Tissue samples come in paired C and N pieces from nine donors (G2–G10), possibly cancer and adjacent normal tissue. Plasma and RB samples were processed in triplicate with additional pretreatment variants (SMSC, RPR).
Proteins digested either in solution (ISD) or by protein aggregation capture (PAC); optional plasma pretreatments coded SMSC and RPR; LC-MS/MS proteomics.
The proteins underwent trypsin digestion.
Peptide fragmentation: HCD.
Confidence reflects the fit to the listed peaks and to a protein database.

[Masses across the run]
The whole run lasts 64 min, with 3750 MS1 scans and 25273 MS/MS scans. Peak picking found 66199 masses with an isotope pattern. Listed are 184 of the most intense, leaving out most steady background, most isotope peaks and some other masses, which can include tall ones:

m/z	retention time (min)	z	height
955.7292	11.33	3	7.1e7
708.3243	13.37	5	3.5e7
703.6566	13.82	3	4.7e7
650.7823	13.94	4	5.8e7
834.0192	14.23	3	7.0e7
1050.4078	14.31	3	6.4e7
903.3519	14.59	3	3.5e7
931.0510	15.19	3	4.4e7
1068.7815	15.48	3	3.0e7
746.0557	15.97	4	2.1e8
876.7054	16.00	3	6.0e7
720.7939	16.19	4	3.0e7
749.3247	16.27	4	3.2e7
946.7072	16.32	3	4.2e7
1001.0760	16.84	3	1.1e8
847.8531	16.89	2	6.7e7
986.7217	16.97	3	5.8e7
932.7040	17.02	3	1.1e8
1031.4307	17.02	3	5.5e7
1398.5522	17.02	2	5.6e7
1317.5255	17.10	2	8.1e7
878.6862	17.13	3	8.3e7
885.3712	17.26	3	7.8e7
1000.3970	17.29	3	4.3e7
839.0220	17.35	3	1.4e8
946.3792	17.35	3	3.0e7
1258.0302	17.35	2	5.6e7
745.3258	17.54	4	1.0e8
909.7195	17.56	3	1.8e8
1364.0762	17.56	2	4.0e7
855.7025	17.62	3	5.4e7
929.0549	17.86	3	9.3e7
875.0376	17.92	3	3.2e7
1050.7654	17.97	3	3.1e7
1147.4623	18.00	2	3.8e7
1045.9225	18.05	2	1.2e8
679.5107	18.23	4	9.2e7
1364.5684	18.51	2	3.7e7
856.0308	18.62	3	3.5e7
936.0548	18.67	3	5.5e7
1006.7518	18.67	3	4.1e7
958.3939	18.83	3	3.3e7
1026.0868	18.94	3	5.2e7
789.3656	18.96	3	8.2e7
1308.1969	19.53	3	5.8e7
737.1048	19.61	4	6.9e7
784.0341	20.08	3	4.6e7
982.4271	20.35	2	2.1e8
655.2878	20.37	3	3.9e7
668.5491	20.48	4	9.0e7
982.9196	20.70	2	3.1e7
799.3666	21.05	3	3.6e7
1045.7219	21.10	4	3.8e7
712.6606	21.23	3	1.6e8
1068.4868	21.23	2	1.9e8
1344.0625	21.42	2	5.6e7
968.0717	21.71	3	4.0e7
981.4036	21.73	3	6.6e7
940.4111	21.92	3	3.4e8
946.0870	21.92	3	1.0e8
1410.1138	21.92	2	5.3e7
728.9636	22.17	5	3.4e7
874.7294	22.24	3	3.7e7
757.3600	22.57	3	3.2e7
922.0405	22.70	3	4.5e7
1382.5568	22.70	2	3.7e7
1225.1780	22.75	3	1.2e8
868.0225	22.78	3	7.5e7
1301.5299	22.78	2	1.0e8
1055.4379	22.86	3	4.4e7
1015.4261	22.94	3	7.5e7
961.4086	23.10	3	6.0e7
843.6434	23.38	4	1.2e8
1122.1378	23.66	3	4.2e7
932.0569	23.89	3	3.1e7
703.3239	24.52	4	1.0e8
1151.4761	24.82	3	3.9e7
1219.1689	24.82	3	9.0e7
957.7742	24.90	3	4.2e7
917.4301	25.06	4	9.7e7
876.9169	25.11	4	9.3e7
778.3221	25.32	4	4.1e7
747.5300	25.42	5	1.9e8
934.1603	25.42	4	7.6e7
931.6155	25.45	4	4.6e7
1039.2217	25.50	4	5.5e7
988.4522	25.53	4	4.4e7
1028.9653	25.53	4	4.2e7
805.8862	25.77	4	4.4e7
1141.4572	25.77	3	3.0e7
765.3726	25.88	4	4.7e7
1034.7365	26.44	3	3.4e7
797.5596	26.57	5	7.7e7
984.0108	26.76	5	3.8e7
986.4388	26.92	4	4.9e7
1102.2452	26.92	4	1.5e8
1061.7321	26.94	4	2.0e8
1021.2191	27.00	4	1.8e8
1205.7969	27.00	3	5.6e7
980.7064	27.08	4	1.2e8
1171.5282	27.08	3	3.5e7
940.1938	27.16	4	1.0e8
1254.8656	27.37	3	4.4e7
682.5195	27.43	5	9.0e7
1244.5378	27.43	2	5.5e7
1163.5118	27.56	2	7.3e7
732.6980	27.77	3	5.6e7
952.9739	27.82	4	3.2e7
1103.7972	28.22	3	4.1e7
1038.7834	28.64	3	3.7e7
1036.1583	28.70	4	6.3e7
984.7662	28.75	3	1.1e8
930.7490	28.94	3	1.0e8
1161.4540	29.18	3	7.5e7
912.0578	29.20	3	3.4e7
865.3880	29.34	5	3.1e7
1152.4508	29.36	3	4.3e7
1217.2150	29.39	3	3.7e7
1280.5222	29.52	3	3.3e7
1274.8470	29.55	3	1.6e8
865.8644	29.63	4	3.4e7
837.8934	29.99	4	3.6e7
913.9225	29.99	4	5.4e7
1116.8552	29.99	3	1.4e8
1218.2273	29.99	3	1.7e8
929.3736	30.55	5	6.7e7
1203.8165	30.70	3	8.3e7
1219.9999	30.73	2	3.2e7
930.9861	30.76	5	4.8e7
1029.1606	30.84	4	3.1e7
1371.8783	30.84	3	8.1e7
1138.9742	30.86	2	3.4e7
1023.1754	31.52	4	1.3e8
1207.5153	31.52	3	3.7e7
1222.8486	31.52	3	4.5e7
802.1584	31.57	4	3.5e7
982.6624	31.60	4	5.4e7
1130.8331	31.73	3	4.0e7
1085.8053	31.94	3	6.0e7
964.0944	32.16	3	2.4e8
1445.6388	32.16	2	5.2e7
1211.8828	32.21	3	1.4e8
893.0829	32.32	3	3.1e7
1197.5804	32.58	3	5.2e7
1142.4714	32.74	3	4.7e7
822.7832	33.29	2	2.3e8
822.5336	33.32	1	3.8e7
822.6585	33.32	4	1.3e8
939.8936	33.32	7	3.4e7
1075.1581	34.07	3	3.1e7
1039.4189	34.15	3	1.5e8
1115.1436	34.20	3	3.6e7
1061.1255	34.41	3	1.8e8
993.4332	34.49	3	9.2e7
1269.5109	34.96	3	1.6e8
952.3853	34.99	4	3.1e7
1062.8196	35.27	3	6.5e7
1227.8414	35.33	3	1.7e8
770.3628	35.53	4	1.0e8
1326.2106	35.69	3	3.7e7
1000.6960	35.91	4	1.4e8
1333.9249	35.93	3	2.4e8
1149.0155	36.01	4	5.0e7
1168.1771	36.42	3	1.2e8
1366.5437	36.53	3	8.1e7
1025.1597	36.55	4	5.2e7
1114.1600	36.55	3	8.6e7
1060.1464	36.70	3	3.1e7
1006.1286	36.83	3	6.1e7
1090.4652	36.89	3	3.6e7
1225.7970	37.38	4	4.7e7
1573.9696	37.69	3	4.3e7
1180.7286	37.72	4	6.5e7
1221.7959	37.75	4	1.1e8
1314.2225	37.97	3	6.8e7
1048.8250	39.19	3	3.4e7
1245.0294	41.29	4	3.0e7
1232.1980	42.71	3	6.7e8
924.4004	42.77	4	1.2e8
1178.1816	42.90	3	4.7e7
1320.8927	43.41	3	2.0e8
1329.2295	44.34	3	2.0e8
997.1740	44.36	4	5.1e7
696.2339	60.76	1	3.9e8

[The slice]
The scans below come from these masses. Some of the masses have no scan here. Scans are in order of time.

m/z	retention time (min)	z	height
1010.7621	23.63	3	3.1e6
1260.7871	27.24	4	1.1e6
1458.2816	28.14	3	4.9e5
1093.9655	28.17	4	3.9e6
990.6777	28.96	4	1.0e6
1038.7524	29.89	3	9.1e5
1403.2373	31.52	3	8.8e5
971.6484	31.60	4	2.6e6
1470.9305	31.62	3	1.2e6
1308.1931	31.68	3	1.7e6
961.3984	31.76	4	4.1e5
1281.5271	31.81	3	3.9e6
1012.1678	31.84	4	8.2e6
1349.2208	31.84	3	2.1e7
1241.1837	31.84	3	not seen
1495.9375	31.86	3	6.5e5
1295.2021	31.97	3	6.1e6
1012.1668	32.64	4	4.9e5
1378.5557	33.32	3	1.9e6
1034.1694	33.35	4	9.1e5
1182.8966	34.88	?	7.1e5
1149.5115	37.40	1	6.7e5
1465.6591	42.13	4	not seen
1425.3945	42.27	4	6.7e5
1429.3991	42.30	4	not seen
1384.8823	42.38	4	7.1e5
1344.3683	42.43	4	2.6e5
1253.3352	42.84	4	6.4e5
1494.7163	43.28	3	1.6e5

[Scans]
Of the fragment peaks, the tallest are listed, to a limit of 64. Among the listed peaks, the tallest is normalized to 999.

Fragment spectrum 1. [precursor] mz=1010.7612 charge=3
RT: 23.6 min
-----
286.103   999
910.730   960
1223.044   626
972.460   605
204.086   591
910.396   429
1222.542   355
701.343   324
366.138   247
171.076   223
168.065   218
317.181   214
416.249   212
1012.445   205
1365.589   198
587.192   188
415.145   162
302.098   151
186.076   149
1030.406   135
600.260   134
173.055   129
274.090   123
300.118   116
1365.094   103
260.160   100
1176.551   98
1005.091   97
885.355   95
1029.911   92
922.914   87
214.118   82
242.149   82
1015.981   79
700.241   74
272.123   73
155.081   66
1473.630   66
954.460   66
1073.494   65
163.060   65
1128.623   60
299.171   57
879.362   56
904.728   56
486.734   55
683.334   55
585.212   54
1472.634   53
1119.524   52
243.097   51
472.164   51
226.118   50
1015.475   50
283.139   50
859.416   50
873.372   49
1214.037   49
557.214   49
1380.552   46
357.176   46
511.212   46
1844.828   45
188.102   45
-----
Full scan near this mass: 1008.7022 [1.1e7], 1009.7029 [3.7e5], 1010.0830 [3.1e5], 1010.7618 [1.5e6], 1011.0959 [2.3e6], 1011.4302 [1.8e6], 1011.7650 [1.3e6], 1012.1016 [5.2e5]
Sequence: DGEP[Oxidation]GDP[Oxidation]GEDGKP[Oxidation]GDTGPQGFP[Oxidation]GTP[Oxidation]GDVGP[Oxidation]K, probability 70% / anything else, probability 30%
Ions assigned:
173.06,b2
242.15,y2-H2O
260.16,y2
272.12,int. P[Oxidation]GT
283.14,int. GPQ
286.10,int. P[Oxidation]GD
299.17,y3-H2O
300.12,int. GEP[Oxidation]
302.10,b3
317.18,y3
415.15,b4
416.25,y4
472.16,b5
486.73,y10 2+
557.21,int. P[Oxidation]GTP[Oxidation]GD
585.21,b12-NH3 2+
587.19,b6
600.26,int. P[Oxidation]GEDGK
683.33,y7-H2O
700.24,b7
701.34,y7
859.42,y9
910.40,y28 3+
910.73,y28 3+ iso1
922.91,y19 2+
972.46,y10
1005.09,precursor-NH3 3+
1015.48,y21 2+
1015.98,y21 2+ iso1
1029.91,b21 2+
1030.41,b21 2+ iso1
1119.52,y11
1176.55,y12
1214.04,y25-NH3 2+
1222.54,y25 2+
1223.04,y25 2+ iso1
1365.09,y28 2+
1365.59,y28 2+ iso1
1844.83,y19

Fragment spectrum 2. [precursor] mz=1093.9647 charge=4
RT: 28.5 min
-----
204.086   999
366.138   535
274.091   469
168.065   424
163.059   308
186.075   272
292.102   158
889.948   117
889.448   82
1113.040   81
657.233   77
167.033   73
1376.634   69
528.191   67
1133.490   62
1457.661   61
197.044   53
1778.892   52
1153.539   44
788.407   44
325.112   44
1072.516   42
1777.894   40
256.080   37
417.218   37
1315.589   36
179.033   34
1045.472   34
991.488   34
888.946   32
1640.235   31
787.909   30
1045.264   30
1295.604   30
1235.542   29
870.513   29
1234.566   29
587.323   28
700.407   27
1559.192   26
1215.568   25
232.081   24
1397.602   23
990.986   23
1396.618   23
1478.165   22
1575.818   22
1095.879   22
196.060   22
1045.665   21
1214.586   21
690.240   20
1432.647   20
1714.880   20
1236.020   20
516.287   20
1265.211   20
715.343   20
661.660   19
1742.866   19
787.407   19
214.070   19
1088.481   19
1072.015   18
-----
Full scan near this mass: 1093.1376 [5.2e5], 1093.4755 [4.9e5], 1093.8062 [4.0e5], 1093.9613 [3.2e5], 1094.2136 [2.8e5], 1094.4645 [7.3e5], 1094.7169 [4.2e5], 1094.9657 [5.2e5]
Sequence: NM[Oxidation]SNQLGLLAVNQR plus an N-glycan near 2799 Da; its composition is open, probability 90%
Ions assigned:
168.07,ox HexNAc-2H2O
186.08,ox HexNAc-H2O
204.09,ox HexNAc
274.09,ox NeuAc-H2O
292.10,ox NeuAc
366.14,ox HexHexNAc
417.22,y3
516.29,y4
528.19,ox Hex2HexNAc
587.32,y5
657.23,ox HexHexNAcNeuAc
700.41,y6
787.41,Y0 2+
787.91,Y0 2+ iso1
788.41,Y0 2+ iso2
870.51,y8
888.95,Y1 2+

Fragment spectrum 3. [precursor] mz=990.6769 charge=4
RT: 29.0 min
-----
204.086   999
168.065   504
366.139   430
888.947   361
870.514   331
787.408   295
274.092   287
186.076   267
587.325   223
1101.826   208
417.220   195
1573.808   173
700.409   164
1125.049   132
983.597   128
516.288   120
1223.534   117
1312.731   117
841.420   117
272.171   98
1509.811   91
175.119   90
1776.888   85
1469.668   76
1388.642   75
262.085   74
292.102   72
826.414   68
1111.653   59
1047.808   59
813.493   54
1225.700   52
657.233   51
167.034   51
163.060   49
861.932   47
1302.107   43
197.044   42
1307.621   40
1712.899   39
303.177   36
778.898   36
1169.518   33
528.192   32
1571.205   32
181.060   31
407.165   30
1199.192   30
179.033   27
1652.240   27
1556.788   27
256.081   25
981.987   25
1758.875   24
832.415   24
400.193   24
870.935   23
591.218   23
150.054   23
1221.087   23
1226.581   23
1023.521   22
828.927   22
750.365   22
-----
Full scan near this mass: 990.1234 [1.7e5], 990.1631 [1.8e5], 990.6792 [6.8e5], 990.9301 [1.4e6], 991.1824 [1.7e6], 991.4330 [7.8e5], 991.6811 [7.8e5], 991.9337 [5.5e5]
Sequence: NM[Oxidation]SNQLGLLAVNQR, glycosylated (about 2385 Da of glycan, composition uncertain), taking the precursor as the M+1 isotope peak, probability 90%
Ions assigned:
168.07,ox HexNAc-2H2O
175.12,y1
186.08,ox HexNAc-H2O
204.09,ox HexNAc
262.09,b2
303.18,y2
366.14,ox HexHexNAc
400.19,y3-NH3
417.22,y3
516.29,y4
528.19,ox Hex2HexNAc
587.33,y5
591.22,b5
700.41,y6
787.41,Y0 2+
813.49,y7
870.51,y8
888.95,Y1 2+
983.60,y9
1111.65,y10
1225.70,y11
1312.73,y12
1573.81,Y0
1776.89,Y1

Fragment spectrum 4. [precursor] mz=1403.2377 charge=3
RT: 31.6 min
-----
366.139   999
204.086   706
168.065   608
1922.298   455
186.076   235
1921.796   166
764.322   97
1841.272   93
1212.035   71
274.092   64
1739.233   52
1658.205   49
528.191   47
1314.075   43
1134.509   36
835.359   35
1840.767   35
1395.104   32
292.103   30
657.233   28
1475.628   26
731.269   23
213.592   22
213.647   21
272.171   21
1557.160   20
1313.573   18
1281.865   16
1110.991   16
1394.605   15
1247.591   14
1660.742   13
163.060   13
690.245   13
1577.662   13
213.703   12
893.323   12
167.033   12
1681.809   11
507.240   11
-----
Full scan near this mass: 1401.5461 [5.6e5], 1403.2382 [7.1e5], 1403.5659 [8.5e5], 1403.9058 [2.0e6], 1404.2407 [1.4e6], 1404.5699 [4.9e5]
Sequence: GDHNDSYALLGELAPC[Carbamidomethyl]GSTDK with an N-glycan of about 1988 Da, composition not settled, probability 90%
Ions assigned:
168.07,ox HexNAc-2H2O
186.08,ox HexNAc-H2O
204.09,ox HexNAc
292.10,b3-H2O
366.14,ox HexHexNAc
507.24,y5
528.19,ox Hex2HexNAc
764.32,y7
835.36,y8
1134.51,y11
1212.04,Y1 2+
1247.59,y12
1313.57,Y2 2+
1314.08,Y2 2+ iso1
1394.61,Y3 2+
1395.10,Y3 2+ iso1
1475.63,Y4 2+
1681.81,y16
1840.77,b18-NH3

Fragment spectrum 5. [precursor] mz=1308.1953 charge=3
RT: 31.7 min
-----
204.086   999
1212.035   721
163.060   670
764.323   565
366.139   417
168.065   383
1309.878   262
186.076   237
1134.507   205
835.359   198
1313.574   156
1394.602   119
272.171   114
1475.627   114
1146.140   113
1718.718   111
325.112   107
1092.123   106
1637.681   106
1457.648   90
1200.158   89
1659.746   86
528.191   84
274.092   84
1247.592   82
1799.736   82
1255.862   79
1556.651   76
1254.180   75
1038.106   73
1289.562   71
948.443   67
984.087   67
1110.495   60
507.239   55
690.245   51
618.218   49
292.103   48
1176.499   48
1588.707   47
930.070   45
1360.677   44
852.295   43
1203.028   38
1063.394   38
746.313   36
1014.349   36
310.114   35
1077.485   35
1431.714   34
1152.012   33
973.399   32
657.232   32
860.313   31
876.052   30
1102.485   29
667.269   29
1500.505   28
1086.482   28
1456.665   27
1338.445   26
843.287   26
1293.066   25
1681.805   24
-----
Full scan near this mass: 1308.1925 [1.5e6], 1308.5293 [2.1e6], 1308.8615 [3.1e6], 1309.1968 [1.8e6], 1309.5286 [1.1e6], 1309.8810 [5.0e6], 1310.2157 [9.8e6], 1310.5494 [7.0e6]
Sequence: GDHNDSYALLGELAPC[Carbamidomethyl]GSTDK plus an N-glycan near 1703 Da; its composition is open, probability 90%
Ions assigned:
168.07,ox HexNAc-2H2O
186.08,ox HexNAc-H2O
204.09,ox HexNAc
292.10,b3-H2O
310.11,b3
366.14,ox HexHexNAc
507.24,y5
528.19,ox Hex2HexNAc
618.22,int. PC[Carbamidomethyl]GSTD
667.27,y6
746.31,y7-H2O
764.32,y7
835.36,y8
843.29,b8-NH3
860.31,b8
876.05,Y2 3+
930.07,Y3 3+
948.44,y9
973.40,b9
984.09,Y4 3+
1038.11,Y5 3+
1077.49,y10
1086.48,b10
1110.50,Y0 2+
1134.51,y11
1212.04,Y1 2+
1247.59,y12
1313.57,Y2 2+
1360.68,y13
1394.60,Y3 2+
1431.71,y14
1456.67,b14
1475.63,Y4 2+
1556.65,Y5 2+
1681.81,y16

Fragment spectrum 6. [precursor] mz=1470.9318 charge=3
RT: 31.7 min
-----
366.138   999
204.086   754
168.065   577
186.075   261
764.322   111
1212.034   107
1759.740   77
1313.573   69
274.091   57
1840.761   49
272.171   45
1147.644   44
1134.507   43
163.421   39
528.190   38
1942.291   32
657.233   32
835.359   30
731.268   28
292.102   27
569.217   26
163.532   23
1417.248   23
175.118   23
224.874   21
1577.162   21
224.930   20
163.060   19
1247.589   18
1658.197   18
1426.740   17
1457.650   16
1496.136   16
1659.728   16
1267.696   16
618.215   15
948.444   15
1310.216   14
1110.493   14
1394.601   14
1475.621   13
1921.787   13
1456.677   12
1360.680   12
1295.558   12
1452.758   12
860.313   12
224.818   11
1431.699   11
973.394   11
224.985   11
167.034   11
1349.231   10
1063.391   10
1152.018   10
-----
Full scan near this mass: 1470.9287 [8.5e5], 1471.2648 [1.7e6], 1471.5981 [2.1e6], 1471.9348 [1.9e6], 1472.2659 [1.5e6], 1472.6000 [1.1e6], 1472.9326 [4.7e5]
Sequence: GDHNDSYALLGELAPC[Carbamidomethyl]GSTDK, glycosylated (about 2191 Da of glycan, composition uncertain), probability 90%
Ions assigned:
168.07,ox HexNAc-2H2O
186.08,ox HexNAc-H2O
204.09,ox HexNAc
292.10,b3-H2O
366.14,ox HexHexNAc
528.19,ox Hex2HexNAc
618.22,int. PC[Carbamidomethyl]GSTD
764.32,y7
835.36,y8
860.31,b8
948.44,y9
973.39,b9
1110.49,Y0 2+
1134.51,y11
1212.03,Y1 2+
1247.59,y12
1313.57,Y2 2+
1360.68,y13
1394.60,Y3 2+
1431.70,y14
1456.68,b14
1475.62,Y4 2+
1840.76,b18-NH3

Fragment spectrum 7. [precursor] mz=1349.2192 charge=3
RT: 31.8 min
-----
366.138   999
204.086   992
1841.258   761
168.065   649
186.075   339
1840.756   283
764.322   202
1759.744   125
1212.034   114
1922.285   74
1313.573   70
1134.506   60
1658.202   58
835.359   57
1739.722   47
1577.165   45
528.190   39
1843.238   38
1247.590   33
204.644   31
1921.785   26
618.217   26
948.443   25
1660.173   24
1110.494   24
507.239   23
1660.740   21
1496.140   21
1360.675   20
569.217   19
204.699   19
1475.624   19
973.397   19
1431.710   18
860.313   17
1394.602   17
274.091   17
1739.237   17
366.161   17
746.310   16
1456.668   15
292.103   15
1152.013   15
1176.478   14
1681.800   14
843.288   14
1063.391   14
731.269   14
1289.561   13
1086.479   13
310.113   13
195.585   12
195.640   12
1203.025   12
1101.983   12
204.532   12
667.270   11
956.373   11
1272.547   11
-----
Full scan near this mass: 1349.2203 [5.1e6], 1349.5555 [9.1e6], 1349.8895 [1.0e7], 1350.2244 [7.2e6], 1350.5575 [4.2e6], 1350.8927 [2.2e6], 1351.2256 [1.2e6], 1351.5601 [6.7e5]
Sequence: GDHNDSYALLGELAPC[Carbamidomethyl]GSTDK, glycosylated (about 1826 Da of glycan, composition uncertain), probability 90%
Ions assigned:
168.07,ox HexNAc-2H2O
186.08,ox HexNAc-H2O
204.09,ox HexNAc
292.10,b3-H2O
310.11,b3
366.14,ox HexHexNAc
507.24,y5
528.19,ox Hex2HexNAc
618.22,int. PC[Carbamidomethyl]GSTD
667.27,y6
746.31,y7-H2O
764.32,y7
835.36,y8
843.29,b8-NH3
860.31,b8
948.44,y9
956.37,b9-NH3
973.40,b9
1086.48,b10
1110.49,Y0 2+
1134.51,y11
1212.03,Y1 2+
1247.59,y12
1272.55,b12
1313.57,Y2 2+
1360.68,y13
1394.60,Y3 2+
1431.71,y14
1456.67,b14
1475.62,Y4 2+
1681.80,y16

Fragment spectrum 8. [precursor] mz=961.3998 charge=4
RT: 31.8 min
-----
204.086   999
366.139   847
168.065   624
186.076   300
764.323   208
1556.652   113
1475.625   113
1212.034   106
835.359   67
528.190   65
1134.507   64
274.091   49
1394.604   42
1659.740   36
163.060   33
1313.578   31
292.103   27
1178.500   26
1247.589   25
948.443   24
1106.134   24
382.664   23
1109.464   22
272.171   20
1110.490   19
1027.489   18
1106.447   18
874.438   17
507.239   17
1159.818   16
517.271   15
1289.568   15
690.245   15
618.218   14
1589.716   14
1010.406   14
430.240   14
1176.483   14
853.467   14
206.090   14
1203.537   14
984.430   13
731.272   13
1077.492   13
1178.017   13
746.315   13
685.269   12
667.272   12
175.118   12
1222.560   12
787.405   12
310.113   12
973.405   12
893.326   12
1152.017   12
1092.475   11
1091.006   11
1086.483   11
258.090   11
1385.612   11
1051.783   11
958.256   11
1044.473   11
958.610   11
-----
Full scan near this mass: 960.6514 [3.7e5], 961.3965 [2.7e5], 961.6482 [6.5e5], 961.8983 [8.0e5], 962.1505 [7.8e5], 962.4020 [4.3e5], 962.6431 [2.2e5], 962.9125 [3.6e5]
Sequence: GDHNDSYALLGELAPC[Carbamidomethyl]GSTDK with an N-glycan of about 1623 Da, composition not settled, probability 90%
Ions assigned:
168.07,ox HexNAc-2H2O
186.08,ox HexNAc-H2O
204.09,ox HexNAc
258.09,int. PC[Carbamidomethyl]
292.10,b3-H2O
310.11,b3
366.14,ox HexHexNAc
382.66,y7 2+
507.24,y5
528.19,ox Hex2HexNAc
618.22,int. PC[Carbamidomethyl]GSTD
667.27,y6
746.32,y7-H2O
764.32,y7
835.36,y8
948.44,y9
973.41,b9
1077.49,y10
1086.48,b10
1110.49,Y0 2+
1134.51,y11
1212.03,Y1 2+
1247.59,y12
1313.58,Y2 2+
1394.60,Y3 2+
1475.63,Y4 2+
1556.65,Y5 2+

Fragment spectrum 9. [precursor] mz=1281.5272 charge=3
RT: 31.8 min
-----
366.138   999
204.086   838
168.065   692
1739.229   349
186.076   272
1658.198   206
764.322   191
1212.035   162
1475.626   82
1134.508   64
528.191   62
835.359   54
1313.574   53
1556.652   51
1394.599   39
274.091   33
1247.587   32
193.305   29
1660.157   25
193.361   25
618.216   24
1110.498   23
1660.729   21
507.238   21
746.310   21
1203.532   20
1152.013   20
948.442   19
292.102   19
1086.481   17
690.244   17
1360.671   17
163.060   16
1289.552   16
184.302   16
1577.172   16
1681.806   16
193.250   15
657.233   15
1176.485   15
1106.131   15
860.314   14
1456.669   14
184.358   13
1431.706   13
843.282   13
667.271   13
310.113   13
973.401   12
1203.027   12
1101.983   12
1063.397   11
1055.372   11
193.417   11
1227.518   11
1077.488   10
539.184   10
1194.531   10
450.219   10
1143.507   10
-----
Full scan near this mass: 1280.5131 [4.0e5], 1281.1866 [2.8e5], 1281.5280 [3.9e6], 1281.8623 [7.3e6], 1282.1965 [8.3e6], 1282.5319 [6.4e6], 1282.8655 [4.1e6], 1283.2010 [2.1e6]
Sequence: GDHNDSYALLGELAPC[Carbamidomethyl]GSTDK, glycosylated (about 1623 Da of glycan, composition uncertain), probability 90%
Ions assigned:
168.07,ox HexNAc-2H2O
186.08,ox HexNAc-H2O
204.09,ox HexNAc
292.10,b3-H2O
310.11,b3
366.14,ox HexHexNAc
450.22,y4
507.24,y5
528.19,ox Hex2HexNAc
539.18,b5
618.22,int. PC[Carbamidomethyl]GSTD
667.27,y6
746.31,y7-H2O
764.32,y7
835.36,y8
843.28,b8-NH3
860.31,b8
948.44,y9
973.40,b9
1077.49,y10
1086.48,b10
1110.50,Y0 2+
1134.51,y11
1143.51,b11
1212.04,Y1 2+
1247.59,y12
1313.57,Y2 2+
1360.67,y13
1394.60,Y3 2+
1431.71,y14
1456.67,b14
1475.63,Y4 2+
1556.65,Y5 2+
1681.81,y16

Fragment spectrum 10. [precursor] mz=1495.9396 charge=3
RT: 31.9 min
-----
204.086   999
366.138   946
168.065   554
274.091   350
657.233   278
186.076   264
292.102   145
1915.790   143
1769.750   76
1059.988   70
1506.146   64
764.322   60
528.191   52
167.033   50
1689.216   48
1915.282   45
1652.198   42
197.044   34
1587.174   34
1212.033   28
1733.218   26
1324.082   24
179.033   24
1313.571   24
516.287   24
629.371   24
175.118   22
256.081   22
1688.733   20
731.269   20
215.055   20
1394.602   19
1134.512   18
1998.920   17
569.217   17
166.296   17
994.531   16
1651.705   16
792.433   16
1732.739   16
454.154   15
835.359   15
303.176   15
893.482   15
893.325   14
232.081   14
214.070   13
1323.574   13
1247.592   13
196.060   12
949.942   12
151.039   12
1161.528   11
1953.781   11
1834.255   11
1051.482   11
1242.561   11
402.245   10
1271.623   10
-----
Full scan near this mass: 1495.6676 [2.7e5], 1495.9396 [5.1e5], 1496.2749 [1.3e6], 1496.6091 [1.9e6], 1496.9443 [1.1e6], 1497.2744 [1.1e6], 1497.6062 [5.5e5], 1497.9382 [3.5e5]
Sequence: GDHNDSYALLGELAPC[Carbamidomethyl]GSTDK carrying about 2264 Da of N-glycan of unsettled composition, taking the precursor as the M+2 isotope peak, probability 90%
Ions assigned:
168.07,ox HexNAc-2H2O
186.08,ox HexNAc-H2O
204.09,ox HexNAc
292.10,b3-H2O
366.14,ox HexHexNAc
528.19,ox Hex2HexNAc
764.32,y7
835.36,y8
1134.51,y11
1212.03,Y1 2+
1247.59,y12
1313.57,Y2 2+
1394.60,Y3 2+

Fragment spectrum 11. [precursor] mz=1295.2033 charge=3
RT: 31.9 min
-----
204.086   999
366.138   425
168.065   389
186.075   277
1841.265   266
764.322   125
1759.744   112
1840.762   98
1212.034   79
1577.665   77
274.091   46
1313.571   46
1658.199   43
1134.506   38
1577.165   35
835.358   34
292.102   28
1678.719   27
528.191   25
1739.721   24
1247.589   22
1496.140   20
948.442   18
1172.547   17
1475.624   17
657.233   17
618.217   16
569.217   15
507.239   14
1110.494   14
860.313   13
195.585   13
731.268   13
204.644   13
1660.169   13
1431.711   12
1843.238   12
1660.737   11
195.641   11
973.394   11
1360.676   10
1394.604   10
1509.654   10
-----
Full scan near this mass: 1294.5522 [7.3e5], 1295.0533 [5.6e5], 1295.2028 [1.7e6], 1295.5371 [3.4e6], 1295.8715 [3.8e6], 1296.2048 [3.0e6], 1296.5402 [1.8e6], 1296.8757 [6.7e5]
Sequence: GDHNDSYALLGELAPC[Carbamidomethyl]GSTDK carrying about 1664 Da of N-glycan of unsettled composition, probability 90%
Ions assigned:
168.07,ox HexNAc-2H2O
186.08,ox HexNAc-H2O
204.09,ox HexNAc
292.10,b3-H2O
366.14,ox HexHexNAc
507.24,y5
528.19,ox Hex2HexNAc
618.22,int. PC[Carbamidomethyl]GSTD
764.32,y7
835.36,y8
860.31,b8
948.44,y9
973.39,b9
1110.49,Y0 2+
1134.51,y11
1212.03,Y1 2+
1247.59,y12
1313.57,Y2 2+
1360.68,y13
1394.60,Y3 2+
1431.71,y14
1475.62,Y4 2+
1840.76,b18-NH3

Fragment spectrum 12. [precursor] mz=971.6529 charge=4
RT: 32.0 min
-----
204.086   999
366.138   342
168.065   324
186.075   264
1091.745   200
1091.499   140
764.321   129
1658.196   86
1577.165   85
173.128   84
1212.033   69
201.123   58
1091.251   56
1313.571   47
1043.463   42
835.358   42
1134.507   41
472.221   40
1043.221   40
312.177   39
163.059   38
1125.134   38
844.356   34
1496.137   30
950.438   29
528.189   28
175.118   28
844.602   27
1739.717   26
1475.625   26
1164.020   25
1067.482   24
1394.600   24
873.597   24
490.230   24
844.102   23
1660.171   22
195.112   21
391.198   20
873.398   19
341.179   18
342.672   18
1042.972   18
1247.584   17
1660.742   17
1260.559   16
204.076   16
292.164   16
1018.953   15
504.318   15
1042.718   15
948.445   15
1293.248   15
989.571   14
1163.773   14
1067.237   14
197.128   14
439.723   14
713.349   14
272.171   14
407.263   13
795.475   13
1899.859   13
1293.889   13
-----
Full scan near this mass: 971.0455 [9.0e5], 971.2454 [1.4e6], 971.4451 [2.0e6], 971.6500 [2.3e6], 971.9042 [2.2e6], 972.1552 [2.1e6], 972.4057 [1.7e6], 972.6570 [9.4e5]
Sequence: GDHN[Glycan:HexNAc5Hex4]DSYALLGELAPC[Carbamidomethyl]GSTDK, probability 90%
Ions assigned:
168.07,ox HexNAc-2H2O
186.08,ox HexNAc-H2O
204.09,ox HexNAc
366.14,ox HexHexNAc
528.19,ox Hex2HexNAc
764.32,y7
835.36,y8
948.45,y9
1134.51,y11
1212.03,Y1 2+
1247.58,y12
1313.57,Y2 2+
1394.60,Y3 2+
1475.63,Y4 2+

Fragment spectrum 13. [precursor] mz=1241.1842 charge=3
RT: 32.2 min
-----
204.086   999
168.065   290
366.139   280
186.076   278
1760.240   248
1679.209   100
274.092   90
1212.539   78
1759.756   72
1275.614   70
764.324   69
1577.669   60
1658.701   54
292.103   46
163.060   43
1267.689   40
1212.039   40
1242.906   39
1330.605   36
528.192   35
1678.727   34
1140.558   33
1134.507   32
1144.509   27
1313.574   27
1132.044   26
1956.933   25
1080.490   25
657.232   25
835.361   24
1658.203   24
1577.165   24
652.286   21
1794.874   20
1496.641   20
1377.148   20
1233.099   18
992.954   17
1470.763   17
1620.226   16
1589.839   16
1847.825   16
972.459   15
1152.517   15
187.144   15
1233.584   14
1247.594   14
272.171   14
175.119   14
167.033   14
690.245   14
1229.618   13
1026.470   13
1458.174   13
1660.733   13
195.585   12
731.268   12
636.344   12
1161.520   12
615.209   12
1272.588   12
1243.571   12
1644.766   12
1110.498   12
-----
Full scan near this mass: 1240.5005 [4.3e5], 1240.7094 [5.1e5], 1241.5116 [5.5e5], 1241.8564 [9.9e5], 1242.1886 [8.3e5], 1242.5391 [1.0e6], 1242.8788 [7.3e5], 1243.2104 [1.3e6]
Sequence: GDHNDSYALLGELAPC[Carbamidomethyl]GSTDK carrying about 1502 Da of N-glycan of unsettled composition, probability 90%
Ions assigned:
168.07,ox HexNAc-2H2O
186.08,ox HexNAc-H2O
204.09,ox HexNAc
292.10,b3-H2O
366.14,ox HexHexNAc
528.19,ox Hex2HexNAc
764.32,y7
835.36,y8
1110.50,Y0 2+
1134.51,y11
1212.04,Y1 2+
1212.54,Y1 2+ iso1
1247.59,y12
1313.57,Y2 2+

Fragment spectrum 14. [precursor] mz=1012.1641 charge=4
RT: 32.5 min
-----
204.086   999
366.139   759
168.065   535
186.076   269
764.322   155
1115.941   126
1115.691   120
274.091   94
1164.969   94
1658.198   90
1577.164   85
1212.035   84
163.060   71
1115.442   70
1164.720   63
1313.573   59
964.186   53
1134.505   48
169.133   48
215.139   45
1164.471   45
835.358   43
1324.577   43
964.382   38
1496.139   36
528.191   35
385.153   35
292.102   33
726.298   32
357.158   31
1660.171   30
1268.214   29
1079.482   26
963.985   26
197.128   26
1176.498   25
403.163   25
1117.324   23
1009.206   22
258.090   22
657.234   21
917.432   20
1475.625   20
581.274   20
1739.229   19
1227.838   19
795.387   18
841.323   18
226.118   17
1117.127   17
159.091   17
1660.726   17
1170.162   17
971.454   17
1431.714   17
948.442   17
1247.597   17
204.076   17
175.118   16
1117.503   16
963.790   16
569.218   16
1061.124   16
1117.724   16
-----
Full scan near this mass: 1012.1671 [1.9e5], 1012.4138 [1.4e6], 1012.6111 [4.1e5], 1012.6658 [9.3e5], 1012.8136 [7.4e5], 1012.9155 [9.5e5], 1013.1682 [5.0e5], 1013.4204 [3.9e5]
Sequence: GDHNDSYALLGELAPC[Carbamidomethyl]GSTDK with an N-glycan of about 1826 Da, composition not settled, probability 90%
Ions assigned:
168.07,ox HexNAc-2H2O
186.08,ox HexNAc-H2O
204.09,ox HexNAc
258.09,int. PC[Carbamidomethyl]
292.10,b3-H2O
366.14,ox HexHexNAc
528.19,ox Hex2HexNAc
764.32,y7
835.36,y8
948.44,y9
1134.51,y11
1212.04,Y1 2+
1247.60,y12
1313.57,Y2 2+
1431.71,y14
1475.63,Y4 2+

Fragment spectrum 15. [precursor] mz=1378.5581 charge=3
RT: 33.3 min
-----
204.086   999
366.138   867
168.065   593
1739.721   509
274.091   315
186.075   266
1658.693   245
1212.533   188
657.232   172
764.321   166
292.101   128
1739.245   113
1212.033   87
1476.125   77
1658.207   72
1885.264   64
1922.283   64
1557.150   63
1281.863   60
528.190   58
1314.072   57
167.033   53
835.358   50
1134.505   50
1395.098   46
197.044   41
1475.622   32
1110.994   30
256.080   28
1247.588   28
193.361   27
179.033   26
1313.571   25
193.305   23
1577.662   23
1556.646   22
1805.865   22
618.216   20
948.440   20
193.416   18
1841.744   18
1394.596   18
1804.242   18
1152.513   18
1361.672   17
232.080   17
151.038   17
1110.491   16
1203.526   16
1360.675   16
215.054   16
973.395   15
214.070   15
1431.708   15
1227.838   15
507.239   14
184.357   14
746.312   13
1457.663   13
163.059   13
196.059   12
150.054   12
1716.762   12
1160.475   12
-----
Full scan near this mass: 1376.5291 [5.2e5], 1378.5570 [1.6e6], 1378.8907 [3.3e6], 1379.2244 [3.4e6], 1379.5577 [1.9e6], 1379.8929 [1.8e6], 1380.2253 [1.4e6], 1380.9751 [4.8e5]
Sequence: GDHN[Glycan:HexNAc4Hex5NeuAc1]DSYALLGELAPC[Carbamidomethyl]GSTDK, probability 90%
Ions assigned:
168.07,ox HexNAc-2H2O
186.08,ox HexNAc-H2O
204.09,ox HexNAc
274.09,ox NeuAc-H2O
292.10,ox NeuAc
366.14,ox HexHexNAc
507.24,y5
528.19,ox Hex2HexNAc
618.22,int. PC[Carbamidomethyl]GSTD
657.23,ox HexHexNAcNeuAc
746.31,y7-H2O
764.32,y7
835.36,y8
948.44,y9
973.40,b9
1110.49,Y0 2+
1110.99,Y0 2+ iso1
1134.51,y11
1212.03,Y1 2+
1212.53,Y1 2+ iso1
1247.59,y12
1313.57,Y2 2+
1314.07,Y2 2+ iso1
1360.68,y13
1361.67,y13 iso1
1394.60,Y3 2+
1395.10,Y3 2+ iso1
1431.71,y14
1475.62,Y4 2+
1476.13,Y4 2+ iso1
1556.65,Y5 2+
1557.15,Y5 2+ iso1

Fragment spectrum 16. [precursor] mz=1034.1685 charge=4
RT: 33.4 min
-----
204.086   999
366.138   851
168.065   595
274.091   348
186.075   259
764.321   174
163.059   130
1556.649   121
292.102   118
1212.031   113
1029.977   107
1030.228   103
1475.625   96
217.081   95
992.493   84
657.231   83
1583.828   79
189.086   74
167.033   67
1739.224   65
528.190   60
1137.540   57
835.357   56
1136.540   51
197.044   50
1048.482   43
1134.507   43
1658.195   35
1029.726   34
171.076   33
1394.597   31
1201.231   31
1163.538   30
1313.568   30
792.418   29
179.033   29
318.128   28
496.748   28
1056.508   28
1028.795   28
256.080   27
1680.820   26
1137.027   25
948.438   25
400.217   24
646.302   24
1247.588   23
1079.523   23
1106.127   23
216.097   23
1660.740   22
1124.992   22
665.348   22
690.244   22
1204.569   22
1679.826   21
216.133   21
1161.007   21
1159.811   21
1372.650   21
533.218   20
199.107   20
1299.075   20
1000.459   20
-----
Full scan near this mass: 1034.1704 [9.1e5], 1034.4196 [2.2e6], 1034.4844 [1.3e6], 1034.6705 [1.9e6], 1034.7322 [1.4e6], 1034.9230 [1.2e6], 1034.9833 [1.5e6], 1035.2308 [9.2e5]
Sequence: GDHN[Glycan:HexNAc4Hex5NeuAc1]DSYALLGELAPC[Carbamidomethyl]GSTDK, probability 90%
Ions assigned:
168.07,ox HexNAc-2H2O
171.08,int. ST-H2O
186.08,ox HexNAc-H2O
189.09,int. ST
204.09,ox HexNAc
217.08,int. TD
274.09,ox NeuAc-H2O
292.10,ox NeuAc
366.14,ox HexHexNAc
528.19,ox Hex2HexNAc
657.23,ox HexHexNAcNeuAc
764.32,y7
835.36,y8
948.44,y9
1134.51,y11
1212.03,Y1 2+
1247.59,y12
1313.57,Y2 2+
1394.60,Y3 2+
1475.63,Y4 2+
1556.65,Y5 2+

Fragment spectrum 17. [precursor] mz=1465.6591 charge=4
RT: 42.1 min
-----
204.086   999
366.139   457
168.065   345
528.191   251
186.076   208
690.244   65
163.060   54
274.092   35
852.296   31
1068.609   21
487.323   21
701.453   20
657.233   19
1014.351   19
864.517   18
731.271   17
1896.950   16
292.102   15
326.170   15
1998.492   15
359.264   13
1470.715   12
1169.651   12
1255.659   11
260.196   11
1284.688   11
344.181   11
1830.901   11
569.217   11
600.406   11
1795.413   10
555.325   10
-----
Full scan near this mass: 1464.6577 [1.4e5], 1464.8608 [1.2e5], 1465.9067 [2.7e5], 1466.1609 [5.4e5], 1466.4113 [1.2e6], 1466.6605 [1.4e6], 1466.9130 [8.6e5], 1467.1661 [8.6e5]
Sequence: unidentified

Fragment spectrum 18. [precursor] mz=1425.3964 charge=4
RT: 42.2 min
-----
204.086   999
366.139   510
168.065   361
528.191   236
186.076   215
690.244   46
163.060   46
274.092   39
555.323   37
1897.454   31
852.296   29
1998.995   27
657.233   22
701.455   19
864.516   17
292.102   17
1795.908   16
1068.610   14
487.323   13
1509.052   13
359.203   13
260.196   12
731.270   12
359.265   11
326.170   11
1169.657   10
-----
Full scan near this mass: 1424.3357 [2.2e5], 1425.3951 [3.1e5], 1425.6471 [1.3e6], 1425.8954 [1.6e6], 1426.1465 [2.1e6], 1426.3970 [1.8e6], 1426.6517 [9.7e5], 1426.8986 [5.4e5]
Sequence: none found

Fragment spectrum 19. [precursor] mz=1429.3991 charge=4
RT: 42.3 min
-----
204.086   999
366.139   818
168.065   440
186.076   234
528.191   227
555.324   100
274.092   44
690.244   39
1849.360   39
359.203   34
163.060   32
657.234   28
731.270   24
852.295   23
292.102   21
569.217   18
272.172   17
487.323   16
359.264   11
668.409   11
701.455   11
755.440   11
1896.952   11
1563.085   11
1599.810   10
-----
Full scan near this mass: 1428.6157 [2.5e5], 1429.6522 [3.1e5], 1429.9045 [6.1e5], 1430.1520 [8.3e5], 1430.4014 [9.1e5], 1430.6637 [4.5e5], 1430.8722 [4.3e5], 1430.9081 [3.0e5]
Sequence: no reliable match

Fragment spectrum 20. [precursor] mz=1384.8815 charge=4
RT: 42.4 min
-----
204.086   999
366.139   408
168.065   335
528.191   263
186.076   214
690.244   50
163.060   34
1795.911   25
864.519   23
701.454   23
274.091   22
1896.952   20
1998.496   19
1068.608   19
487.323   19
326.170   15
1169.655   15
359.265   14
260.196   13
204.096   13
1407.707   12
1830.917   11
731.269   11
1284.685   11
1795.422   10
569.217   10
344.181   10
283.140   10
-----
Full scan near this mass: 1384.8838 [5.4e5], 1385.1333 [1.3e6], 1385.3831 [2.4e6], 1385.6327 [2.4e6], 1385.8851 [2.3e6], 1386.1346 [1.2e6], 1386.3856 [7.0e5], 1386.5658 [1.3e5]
Sequence: not identified

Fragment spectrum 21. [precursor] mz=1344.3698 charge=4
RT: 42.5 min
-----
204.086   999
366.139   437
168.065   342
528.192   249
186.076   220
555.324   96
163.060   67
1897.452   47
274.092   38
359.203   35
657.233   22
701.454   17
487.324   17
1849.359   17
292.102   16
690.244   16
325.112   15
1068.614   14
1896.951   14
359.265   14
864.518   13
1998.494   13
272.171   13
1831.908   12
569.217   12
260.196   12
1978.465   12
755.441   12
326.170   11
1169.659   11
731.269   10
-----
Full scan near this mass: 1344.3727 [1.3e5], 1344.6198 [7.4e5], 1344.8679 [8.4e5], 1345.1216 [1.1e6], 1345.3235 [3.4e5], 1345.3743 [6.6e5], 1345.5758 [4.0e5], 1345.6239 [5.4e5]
Sequence: unassigned

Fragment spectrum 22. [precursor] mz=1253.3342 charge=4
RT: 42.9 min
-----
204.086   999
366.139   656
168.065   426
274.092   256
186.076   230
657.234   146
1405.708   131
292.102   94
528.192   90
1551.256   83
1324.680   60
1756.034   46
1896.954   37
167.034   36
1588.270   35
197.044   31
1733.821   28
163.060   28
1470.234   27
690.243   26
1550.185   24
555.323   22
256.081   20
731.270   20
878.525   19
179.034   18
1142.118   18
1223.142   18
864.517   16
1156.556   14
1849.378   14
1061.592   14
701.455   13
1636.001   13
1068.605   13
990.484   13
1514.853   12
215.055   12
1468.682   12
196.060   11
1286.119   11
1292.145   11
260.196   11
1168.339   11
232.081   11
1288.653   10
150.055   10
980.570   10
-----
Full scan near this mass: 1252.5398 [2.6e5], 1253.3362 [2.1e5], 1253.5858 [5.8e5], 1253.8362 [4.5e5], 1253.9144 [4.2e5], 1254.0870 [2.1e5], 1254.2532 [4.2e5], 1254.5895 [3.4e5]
Sequence: no peptide assigned

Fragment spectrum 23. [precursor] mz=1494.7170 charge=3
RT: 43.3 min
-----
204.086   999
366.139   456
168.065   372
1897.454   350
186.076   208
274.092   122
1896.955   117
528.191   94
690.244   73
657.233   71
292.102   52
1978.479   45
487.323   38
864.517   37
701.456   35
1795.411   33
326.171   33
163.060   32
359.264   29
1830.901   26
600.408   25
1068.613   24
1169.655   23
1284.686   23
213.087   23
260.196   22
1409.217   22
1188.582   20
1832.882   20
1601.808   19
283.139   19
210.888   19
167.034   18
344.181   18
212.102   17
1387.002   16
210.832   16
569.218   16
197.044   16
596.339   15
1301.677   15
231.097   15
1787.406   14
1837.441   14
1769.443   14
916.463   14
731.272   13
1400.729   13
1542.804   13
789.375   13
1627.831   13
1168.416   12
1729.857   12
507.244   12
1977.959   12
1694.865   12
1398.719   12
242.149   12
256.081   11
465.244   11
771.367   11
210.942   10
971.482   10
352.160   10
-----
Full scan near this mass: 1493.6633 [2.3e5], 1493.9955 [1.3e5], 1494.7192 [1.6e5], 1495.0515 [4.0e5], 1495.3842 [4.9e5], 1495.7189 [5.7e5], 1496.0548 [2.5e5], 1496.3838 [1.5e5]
Sequence: no peptide assigned

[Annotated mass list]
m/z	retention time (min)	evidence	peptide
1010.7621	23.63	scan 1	DGEP[Oxidation]GDP[Oxidation]GEDGKP[Oxidation]GDTGPQGFP[Oxidation]GTP[Oxidation]GDVGP[Oxidation]K (uncertain)
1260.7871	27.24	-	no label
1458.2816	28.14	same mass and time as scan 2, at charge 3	NM[Oxidation]SNQLGLLAVNQR carrying about 2799 Da of N-glycan of unsettled composition
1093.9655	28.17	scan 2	NM[Oxidation]SNQLGLLAVNQR plus an N-glycan near 2799 Da; its composition is open
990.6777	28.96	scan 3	NM[Oxidation]SNQLGLLAVNQR carrying about 2385 Da of N-glycan of unsettled composition, taking the precursor as the M+1 isotope peak
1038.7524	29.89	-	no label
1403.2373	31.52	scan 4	GDHNDSYALLGELAPC[Carbamidomethyl]GSTDK plus an N-glycan near 1988 Da; its composition is open
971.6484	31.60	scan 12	GDHN[Glycan:HexNAc5Hex4]DSYALLGELAPC[Carbamidomethyl]GSTDK
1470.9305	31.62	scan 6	GDHNDSYALLGELAPC[Carbamidomethyl]GSTDK plus an N-glycan near 2191 Da; its composition is open
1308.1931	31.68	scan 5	GDHNDSYALLGELAPC[Carbamidomethyl]GSTDK plus an N-glycan near 1703 Da; its composition is open
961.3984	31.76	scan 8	GDHNDSYALLGELAPC[Carbamidomethyl]GSTDK, glycosylated (about 1623 Da of glycan, composition uncertain)
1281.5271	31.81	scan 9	GDHNDSYALLGELAPC[Carbamidomethyl]GSTDK, glycosylated (about 1623 Da of glycan, composition uncertain)
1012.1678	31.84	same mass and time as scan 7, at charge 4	GDHNDSYALLGELAPC[Carbamidomethyl]GSTDK, glycosylated (about 1826 Da of glycan, composition uncertain)
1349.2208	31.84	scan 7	GDHNDSYALLGELAPC[Carbamidomethyl]GSTDK with an N-glycan of about 1826 Da, composition not settled
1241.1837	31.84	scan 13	GDHNDSYALLGELAPC[Carbamidomethyl]GSTDK carrying about 1502 Da of N-glycan of unsettled composition
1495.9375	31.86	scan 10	GDHNDSYALLGELAPC[Carbamidomethyl]GSTDK, glycosylated (about 2264 Da of glycan, composition uncertain), taking the precursor as the M+2 isotope peak
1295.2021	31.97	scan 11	GDHNDSYALLGELAPC[Carbamidomethyl]GSTDK plus an N-glycan near 1664 Da; its composition is open
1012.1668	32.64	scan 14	GDHNDSYALLGELAPC[Carbamidomethyl]GSTDK, glycosylated (about 1826 Da of glycan, composition uncertain)
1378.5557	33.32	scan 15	GDHN[Glycan:HexNAc4Hex5NeuAc1]DSYALLGELAPC[Carbamidomethyl]GSTDK
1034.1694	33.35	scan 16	GDHN[Glycan:HexNAc4Hex5NeuAc1]DSYALLGELAPC[Carbamidomethyl]GSTDK
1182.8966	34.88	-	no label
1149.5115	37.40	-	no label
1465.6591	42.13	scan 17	no label
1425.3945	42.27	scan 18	no label
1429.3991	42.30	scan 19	no label
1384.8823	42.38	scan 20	no label
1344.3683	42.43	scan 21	no label
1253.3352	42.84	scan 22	no label
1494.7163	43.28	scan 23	no label